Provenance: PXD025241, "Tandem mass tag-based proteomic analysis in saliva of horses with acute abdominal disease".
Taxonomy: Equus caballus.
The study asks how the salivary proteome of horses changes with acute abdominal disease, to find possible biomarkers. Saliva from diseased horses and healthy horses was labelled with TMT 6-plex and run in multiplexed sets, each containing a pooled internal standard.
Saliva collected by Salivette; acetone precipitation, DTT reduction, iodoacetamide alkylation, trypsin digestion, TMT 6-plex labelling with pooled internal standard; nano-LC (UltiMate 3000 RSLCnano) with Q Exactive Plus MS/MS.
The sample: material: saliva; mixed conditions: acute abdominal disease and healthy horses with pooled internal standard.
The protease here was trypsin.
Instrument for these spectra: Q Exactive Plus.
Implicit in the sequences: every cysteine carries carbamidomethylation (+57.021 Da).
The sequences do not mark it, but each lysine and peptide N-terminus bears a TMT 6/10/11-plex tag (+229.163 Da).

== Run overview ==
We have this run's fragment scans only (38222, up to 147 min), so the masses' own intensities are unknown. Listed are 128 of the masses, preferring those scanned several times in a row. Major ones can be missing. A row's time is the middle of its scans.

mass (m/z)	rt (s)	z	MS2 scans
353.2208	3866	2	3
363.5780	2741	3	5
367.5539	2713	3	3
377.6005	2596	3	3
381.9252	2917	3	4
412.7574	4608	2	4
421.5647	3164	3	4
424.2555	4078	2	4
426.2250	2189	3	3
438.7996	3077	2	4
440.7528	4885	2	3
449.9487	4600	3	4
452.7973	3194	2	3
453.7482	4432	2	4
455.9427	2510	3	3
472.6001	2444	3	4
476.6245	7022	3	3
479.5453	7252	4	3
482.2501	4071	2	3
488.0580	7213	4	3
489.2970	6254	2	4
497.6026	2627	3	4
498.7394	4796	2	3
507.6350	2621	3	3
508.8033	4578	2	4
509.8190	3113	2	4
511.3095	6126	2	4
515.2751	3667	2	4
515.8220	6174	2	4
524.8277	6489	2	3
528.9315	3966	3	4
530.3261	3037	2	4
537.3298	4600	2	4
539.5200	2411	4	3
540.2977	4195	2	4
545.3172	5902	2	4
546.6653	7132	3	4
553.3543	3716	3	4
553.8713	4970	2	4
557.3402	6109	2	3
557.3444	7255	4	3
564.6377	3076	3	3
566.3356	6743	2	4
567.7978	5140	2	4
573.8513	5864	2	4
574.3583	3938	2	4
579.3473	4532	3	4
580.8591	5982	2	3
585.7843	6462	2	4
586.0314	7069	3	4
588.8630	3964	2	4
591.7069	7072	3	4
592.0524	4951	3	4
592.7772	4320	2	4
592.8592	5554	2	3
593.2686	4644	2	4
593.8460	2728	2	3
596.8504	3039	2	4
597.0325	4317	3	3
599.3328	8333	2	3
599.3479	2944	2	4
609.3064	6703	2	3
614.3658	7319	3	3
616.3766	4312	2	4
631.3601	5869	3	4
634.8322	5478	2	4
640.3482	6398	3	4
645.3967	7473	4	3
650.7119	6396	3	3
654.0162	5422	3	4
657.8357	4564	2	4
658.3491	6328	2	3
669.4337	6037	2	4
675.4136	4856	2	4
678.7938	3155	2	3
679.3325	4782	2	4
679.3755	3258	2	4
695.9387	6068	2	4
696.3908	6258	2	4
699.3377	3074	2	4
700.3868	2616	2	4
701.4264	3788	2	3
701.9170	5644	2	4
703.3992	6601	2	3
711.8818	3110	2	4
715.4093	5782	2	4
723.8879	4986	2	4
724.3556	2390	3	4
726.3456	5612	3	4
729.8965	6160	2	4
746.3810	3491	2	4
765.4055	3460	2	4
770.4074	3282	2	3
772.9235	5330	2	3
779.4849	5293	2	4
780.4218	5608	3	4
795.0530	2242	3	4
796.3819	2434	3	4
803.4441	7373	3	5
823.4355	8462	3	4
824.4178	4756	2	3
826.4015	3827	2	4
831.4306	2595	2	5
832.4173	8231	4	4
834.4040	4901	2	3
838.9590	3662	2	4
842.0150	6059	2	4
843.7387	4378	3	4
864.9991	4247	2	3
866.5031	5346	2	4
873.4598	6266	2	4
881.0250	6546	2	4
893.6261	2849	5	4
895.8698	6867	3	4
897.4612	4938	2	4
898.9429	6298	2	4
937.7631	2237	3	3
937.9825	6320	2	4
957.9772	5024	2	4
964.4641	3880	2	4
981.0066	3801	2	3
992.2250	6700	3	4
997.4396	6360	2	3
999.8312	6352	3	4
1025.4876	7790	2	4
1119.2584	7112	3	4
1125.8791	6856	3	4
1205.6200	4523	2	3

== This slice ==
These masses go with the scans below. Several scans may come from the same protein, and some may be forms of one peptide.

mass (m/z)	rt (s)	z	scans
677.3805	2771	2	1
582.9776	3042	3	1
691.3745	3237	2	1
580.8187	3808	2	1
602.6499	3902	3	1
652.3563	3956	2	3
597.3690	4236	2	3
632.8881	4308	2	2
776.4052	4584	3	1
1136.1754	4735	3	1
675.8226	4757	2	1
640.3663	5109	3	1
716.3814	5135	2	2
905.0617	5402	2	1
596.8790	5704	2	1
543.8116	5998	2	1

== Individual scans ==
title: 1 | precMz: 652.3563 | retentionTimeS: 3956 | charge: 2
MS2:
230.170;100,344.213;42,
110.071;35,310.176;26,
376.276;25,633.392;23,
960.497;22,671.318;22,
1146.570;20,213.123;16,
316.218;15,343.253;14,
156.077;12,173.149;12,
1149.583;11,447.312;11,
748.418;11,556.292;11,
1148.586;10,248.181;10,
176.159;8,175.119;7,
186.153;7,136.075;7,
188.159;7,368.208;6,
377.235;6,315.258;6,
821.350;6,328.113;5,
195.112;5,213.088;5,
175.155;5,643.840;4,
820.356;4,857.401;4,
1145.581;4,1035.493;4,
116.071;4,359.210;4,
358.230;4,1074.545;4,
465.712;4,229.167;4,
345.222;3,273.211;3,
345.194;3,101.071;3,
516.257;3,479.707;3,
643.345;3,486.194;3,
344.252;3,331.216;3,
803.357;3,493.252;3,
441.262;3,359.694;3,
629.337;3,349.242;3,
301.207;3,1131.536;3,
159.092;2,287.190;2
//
Proposed sequence: NPDDWAK
Certainty: 0.98
Ions assigned: 159.092 is imm. W; 230.170 is tag ion; 316.218 is a1; 328.113 is PDD internal; 344.213 is b1; 376.276 is y1; 441.262 is b2; 447.312 is y2; 556.292 is b3; 633.392 is y3; 643.345 is precursor-H2O(2+); 643.840 is precursor-NH3(2+); 671.318 is b4; 748.418 is y4; 857.401 is b5; 960.497 is y6

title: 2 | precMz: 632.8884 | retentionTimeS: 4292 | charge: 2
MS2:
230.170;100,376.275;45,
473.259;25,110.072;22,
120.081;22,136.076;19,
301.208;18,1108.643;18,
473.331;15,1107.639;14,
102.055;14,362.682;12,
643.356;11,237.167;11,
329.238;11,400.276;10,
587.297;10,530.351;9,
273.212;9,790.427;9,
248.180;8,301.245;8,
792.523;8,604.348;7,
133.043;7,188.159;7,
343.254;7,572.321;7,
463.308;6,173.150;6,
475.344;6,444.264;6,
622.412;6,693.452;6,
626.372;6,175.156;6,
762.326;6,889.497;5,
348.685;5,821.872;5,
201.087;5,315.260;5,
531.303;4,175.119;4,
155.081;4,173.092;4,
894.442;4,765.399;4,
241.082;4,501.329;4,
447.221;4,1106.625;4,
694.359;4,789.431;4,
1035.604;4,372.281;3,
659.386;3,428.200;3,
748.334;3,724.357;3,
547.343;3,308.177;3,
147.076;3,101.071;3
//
Proposed sequence: AGDVAFVK
Certainty: 0.99
Ions assigned: 120.081 is imm. F; 230.170 is tag ion; 273.212 is a1; 301.208 is b1; 376.275 is y1; 473.259 is b3; 475.344 is y2; 572.321 is b4; 622.412 is y3; 643.356 is b5; 693.452 is y4; 790.427 is b6; 792.523 is y5; 889.497 is b7

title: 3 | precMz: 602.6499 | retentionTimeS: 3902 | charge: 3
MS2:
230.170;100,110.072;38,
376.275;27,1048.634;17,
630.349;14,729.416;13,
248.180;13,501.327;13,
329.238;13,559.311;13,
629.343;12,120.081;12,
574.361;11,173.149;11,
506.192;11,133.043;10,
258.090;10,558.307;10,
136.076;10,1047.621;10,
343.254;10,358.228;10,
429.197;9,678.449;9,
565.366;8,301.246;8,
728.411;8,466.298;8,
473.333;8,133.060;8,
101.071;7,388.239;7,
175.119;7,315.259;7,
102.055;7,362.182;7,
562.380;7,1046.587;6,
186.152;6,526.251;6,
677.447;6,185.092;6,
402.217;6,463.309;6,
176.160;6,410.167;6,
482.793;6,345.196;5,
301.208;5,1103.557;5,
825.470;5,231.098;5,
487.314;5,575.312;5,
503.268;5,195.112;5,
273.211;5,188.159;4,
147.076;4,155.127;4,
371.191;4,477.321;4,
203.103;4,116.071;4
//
Proposed sequence: none found

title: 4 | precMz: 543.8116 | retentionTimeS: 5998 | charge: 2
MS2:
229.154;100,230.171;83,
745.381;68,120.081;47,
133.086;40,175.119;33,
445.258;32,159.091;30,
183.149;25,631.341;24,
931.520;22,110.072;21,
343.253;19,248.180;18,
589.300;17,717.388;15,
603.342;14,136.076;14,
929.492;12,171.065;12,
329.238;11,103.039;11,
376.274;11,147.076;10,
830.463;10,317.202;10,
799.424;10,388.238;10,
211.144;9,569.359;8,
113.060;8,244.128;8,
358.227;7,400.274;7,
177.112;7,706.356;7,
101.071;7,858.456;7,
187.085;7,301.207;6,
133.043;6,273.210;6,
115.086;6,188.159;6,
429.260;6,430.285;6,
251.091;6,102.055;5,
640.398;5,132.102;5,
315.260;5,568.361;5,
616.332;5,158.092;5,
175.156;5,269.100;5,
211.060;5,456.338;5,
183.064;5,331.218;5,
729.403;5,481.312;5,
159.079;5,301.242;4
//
Proposed sequence: SAGWNIPI
Certainty: 0.99
Ions assigned: 132.102 is y1; 159.091 is imm. W; 211.144 is y2-H2O; 229.154 is y2; 230.171 is tag ion; 317.202 is b1; 388.238 is b2; 445.258 is b3; 603.342 is a4; 631.341 is b4; 717.388 is a5; 745.381 is b5; 858.456 is b6

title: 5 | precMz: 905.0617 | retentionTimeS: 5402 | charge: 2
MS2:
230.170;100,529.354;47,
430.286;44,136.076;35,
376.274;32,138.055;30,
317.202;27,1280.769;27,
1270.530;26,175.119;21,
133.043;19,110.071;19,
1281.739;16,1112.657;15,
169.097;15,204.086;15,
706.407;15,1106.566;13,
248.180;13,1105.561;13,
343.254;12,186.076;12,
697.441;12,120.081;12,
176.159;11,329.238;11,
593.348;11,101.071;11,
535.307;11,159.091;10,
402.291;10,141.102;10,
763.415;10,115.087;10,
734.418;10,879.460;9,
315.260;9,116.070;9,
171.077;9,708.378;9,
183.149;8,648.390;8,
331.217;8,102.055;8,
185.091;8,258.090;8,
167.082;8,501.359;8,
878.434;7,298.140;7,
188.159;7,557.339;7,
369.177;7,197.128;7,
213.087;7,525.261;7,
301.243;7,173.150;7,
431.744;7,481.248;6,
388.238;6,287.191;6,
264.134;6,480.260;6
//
Proposed sequence: SIVPAPPLVACVK
Certainty: 0.98
Ions assigned: 133.043 is imm. C(cam); 230.170 is tag ion; 317.202 is b1; 376.274 is y1; 402.291 is a2; 430.286 is b2; 501.359 is a3; 529.354 is b3; 697.441 is b5; 706.407 is y4; 1112.657 is y8; 1280.769 is y10

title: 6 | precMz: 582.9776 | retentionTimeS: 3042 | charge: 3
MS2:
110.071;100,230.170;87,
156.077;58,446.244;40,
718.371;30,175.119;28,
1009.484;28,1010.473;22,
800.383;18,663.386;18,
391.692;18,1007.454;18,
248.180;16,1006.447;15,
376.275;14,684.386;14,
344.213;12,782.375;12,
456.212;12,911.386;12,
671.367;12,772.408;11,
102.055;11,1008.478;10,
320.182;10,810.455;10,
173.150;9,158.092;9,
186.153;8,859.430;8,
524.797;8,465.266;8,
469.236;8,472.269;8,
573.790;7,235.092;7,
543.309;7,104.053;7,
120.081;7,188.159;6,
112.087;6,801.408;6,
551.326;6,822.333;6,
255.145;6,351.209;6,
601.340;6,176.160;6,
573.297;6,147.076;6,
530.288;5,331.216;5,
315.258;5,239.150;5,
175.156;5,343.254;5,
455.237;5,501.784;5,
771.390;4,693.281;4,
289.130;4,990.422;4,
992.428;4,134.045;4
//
Proposed sequence: NQAQEHFGTEK
Certainty: 0.90
Ions assigned: 102.055 is imm. E; 110.071 is imm. H; 120.081 is imm. F; 230.170 is tag ion; 344.213 is b1; 376.275 is y1; 469.236 is b6(2+); 472.269 is b2; 543.309 is b3; 663.386 is y4; 671.367 is b4; 810.455 is y5

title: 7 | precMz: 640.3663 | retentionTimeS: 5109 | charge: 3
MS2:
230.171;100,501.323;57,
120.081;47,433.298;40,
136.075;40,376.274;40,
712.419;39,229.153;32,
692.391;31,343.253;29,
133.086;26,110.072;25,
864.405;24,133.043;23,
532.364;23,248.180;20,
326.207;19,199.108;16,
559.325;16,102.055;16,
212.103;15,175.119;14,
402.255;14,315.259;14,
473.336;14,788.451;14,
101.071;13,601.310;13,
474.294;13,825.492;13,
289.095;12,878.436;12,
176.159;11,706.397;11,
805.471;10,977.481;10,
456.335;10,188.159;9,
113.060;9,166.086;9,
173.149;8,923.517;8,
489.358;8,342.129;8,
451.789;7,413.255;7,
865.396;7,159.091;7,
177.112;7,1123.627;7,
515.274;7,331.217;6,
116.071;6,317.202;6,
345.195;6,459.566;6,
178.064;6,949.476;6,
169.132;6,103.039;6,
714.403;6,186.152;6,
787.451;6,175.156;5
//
Proposed sequence: TAVPNLCQLCVGK at M+1
Certainty: 0.90
Ions assigned: 101.071 is imm. Q; 133.043 is imm. C(cam); 230.171 is tag ion; 331.217 is b1; 376.274 is y1; 402.255 is b2; 433.298 is y2; 501.323 is b3; 532.364 is y3; 692.391 is y4; 712.419 is b5; 788.451 is y5-NH3; 805.471 is y5; 825.492 is b6

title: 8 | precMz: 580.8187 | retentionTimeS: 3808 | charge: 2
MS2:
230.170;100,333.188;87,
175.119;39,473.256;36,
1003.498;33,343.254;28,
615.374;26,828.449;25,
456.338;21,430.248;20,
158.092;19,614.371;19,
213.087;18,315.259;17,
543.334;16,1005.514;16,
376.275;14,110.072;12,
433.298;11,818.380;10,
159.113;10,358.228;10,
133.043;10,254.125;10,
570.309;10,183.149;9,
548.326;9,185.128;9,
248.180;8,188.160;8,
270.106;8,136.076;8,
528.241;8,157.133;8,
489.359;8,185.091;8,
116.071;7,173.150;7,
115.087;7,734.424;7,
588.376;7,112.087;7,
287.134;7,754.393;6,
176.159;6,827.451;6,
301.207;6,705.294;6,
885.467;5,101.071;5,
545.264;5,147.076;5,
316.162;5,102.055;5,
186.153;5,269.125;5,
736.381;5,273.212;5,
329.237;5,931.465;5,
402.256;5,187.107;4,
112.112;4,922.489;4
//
Proposed sequence: LLCPDGTR
Certainty: 0.99
Ions assigned: 112.087 is imm. R-NH3; 133.043 is imm. C(cam); 158.092 is y1-NH3; 175.119 is y1; 230.170 is tag ion; 270.106 is PDG internal; 315.259 is a1; 316.162 is y3-NH3; 333.188 is y3; 343.254 is b1; 456.338 is b2; 528.241 is y5-NH3; 545.264 is y5; 588.376 is a3; 705.294 is y6; 818.380 is y7; 828.449 is b5; 885.467 is b6

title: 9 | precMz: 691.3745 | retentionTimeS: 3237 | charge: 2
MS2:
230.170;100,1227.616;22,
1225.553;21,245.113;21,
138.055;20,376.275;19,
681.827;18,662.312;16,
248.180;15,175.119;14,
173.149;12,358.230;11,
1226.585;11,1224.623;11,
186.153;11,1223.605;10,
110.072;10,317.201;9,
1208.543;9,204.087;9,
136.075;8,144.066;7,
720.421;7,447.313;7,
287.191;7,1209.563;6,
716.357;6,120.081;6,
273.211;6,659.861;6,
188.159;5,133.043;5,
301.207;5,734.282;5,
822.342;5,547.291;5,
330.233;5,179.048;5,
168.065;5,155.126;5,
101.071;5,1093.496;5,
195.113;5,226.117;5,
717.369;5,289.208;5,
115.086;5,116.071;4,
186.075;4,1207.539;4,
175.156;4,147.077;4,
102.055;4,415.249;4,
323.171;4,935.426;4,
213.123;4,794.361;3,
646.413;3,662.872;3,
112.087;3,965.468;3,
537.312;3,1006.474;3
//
Proposed sequence: STEDCIAK
Certainty: 0.75
Runners-up: something unlisted, probability 0.25
Ions assigned: 102.055 is imm. E; 133.043 is imm. C(cam); 230.170 is tag ion; 289.208 is a1; 317.201 is b1; 376.275 is y1; 447.313 is y2; 547.291 is b3; 662.312 is b4; 720.421 is y4; 822.342 is b5; 935.426 is b6; 1006.474 is b7

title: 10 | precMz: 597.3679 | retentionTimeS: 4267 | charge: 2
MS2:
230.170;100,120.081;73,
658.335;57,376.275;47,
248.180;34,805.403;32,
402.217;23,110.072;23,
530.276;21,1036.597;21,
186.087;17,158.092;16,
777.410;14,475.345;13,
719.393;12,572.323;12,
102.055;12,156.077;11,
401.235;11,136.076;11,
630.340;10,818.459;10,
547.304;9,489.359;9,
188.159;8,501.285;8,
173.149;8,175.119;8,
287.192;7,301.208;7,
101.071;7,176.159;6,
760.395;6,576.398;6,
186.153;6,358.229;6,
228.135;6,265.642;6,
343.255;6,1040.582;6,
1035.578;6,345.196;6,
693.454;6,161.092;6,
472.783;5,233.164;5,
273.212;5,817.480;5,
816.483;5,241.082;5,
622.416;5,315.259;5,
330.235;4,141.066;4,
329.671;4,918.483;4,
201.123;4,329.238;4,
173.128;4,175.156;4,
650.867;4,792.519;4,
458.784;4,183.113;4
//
Compared with scan 2, this peptide measures about 71.04 Da lighter. Shared peaks include scan 2's y1, y2, y3, y4 and y5. Shifted by that mass: that scan's b3 to 402.217 (b2 here), b4 to 501.285 (b3 here), b5 to 572.323 (b4 here), b6 to 719.393 (b5 here), b7 to 818.459 (b6 here).
Proposed sequence: GDVAFVK
Certainty: 0.99
Ions assigned: 120.081 is imm. F; 230.170 is tag ion; 287.192 is b1; 376.275 is y1; 402.217 is b2; 475.345 is y2; 501.285 is b3; 572.323 is b4; 622.416 is y3; 693.454 is y4; 719.393 is b5; 792.519 is y5; 818.459 is b6

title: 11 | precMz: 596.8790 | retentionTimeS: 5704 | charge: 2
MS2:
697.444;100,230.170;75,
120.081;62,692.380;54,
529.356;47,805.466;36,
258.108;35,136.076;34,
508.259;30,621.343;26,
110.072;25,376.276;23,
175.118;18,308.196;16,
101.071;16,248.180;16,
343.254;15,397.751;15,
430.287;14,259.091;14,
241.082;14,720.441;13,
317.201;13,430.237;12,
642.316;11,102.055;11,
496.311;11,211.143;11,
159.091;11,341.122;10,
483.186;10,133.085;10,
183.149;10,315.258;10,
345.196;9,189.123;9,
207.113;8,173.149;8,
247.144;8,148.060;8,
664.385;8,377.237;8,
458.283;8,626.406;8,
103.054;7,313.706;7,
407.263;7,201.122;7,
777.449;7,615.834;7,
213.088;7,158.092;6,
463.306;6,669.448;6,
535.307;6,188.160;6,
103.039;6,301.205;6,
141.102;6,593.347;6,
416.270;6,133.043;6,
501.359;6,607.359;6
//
Relative to scan 5, the neutral mass is about 616.37 Da lighter. Recurring here: scan 5's b1, b2, b3 and b5.
Proposed sequence: SIVPAPPLVA
Certainty: 0.99
Ions assigned: 189.123 is y2; 230.170 is tag ion; 308.196 is PPL internal; 317.201 is b1; 407.263 is PPLV internal; 430.287 is b2; 496.311 is y5; 501.359 is a3; 529.356 is b3; 626.406 is b4; 669.448 is a5; 697.444 is b5

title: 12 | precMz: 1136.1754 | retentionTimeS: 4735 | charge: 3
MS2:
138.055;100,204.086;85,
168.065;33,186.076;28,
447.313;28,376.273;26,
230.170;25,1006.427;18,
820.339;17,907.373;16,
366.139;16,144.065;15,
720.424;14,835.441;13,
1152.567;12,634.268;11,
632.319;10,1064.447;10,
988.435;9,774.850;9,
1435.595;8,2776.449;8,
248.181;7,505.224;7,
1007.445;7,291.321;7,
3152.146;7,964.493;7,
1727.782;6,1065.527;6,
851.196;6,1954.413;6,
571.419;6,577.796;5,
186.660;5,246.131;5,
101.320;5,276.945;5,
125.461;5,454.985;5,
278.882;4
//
Proposed sequence: CDEWSVNSGGNIECESAQSTEDCIAK at M+2
Certainty: 0.98
Ions assigned: 230.170 is tag ion; 376.273 is y1; 447.313 is y2; 505.224 is b2; 634.268 is b3; 720.424 is y4; 820.339 is b4; 835.441 is y5; 907.373 is b5; 964.493 is y6; 988.435 is b6-H2O; 1006.427 is b6; 1065.527 is y7; 1152.567 is y8; 1435.595 is b11; 1727.782 is y13

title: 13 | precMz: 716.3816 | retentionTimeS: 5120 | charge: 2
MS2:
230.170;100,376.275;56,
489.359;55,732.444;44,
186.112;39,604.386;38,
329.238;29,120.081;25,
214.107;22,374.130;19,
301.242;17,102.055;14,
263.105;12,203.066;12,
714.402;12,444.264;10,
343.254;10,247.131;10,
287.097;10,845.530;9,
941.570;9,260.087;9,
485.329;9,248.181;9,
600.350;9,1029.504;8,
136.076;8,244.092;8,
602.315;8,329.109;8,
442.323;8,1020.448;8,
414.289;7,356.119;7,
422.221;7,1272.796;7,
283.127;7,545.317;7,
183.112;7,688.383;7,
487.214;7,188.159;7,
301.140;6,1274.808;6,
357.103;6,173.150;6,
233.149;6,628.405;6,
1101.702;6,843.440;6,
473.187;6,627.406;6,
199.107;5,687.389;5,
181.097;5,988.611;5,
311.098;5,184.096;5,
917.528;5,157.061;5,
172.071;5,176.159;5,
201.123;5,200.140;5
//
Proposed sequence: AIADNEADAVTL
Certainty: 0.80
Runners-up: something unlisted, probability 0.20
Ions assigned: 102.055 is imm. E; 230.170 is tag ion; 233.149 is y2; 414.289 is b2; 485.329 is b3; 600.350 is b4; 714.402 is b5; 843.440 is b6; 1029.504 is b8

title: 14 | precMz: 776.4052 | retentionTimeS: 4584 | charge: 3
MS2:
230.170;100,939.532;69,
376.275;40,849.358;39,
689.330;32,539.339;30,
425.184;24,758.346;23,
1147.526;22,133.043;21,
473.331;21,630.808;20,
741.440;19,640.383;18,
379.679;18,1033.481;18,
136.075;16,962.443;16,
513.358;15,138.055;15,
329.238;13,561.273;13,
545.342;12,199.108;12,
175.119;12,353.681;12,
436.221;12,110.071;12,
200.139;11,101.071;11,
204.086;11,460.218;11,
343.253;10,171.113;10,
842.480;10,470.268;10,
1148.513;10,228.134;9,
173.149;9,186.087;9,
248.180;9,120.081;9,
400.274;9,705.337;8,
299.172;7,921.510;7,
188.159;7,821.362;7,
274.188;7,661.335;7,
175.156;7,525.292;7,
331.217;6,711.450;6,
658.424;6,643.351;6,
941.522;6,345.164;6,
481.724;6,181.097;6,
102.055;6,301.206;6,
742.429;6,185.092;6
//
Proposed sequence: DDTQCLANLQPTTTYK
Certainty: 0.99
Ions assigned: 101.071 is imm. Q; 133.043 is imm. C(cam); 136.075 is imm. Y; 230.170 is tag ion; 299.172 is LAN internal; 376.275 is y1; 470.268 is y6(2+); 525.292 is y7-H2O(2+); 539.339 is y2; 561.273 is b3; 640.383 is y3; 661.335 is a4; 689.330 is b4; 741.440 is y4; 821.362 is a5; 842.480 is y5; 849.358 is b5; 939.532 is y6; 962.443 is b6; 1033.481 is b7; 1147.526 is b8

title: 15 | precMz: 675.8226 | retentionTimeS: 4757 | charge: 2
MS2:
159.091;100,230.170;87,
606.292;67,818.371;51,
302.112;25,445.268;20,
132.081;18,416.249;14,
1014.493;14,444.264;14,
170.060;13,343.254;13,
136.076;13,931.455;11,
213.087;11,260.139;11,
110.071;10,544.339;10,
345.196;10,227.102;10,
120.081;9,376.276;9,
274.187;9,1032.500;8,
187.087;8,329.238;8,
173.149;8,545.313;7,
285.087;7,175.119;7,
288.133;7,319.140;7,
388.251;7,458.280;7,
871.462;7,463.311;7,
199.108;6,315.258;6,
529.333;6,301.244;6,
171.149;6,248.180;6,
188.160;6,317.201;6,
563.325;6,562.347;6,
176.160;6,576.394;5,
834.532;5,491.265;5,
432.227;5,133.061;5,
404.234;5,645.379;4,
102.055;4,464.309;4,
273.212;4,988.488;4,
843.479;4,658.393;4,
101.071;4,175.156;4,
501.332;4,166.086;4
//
Proposed sequence: SSSDPDLTWN
Certainty: 0.99
Ions assigned: 133.061 is y1; 159.091 is imm. W; 230.170 is tag ion; 302.112 is y2-NH3; 317.201 is b1; 319.140 is y2; 404.234 is b2; 491.265 is b3; 606.292 is b4; 818.371 is b6; 931.455 is b7; 1014.493 is b8-H2O; 1032.500 is b8

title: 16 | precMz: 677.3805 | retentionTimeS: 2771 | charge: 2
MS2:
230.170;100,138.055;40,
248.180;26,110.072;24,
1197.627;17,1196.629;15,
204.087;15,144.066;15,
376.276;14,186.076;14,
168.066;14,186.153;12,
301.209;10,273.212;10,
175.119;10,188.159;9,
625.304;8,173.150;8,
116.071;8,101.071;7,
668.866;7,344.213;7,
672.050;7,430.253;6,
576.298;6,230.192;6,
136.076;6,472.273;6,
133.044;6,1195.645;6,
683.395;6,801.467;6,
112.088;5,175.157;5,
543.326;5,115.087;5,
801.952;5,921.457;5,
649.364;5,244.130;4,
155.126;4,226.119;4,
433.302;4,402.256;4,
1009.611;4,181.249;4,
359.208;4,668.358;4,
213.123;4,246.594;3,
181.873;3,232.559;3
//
Proposed sequence: NQQASYGK
Certainty: 0.65
Runners-up: something unlisted, probability 0.35
Ions assigned: 101.071 is imm. Q; 136.076 is imm. Y; 230.170 is tag ion; 344.213 is b1; 376.276 is y1; 433.302 is y2; 472.273 is b2; 668.866 is precursor-NH3(2+); 683.395 is y4; 921.457 is b6

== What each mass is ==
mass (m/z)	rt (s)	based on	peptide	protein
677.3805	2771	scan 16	NQQASYGK (uncertain)	TF, if the peptide is right
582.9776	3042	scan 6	NQAQEHFGTEK	TF
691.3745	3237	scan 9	STEDCIAK (uncertain)	TF, if the peptide is right
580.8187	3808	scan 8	LLCPDGTR	TF
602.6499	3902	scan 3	no label	-
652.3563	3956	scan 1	NPDDWAK	TF
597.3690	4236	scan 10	GDVAFVK	TF (or a close relative)
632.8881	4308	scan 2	AGDVAFVK	TF (or a close relative)
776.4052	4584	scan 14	DDTQCLANLQPTTTYK	TF
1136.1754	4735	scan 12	CDEWSVNSGGNIECESAQSTEDCIAK at M+2	TF
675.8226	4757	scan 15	SSSDPDLTWN	TF
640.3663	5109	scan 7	TAVPNLCQLCVGK at M+1	TF
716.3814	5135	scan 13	AIADNEADAVTL (uncertain)	TF, if the peptide is right
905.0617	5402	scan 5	SIVPAPPLVACVK	TF
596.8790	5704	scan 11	SIVPAPPLVA	TF
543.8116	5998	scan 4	SAGWNIPI	TF (or a close relative)

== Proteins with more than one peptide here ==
- Scans 1, 2, 4, 5, 6, 7, 8, 10, 11, 12, 14 and 15: 12 peptides of Serotransferrin (TF, P27425). These scans cover residues 45-57, 141-148, 181-193, 220-227, 289-299, 376-401, 457-466, 573-579, 588-595 and 660-675 of its 706 residues. 3 of the peptides could also come from a close relative. Scans 9, 13 and 16 may belong here too.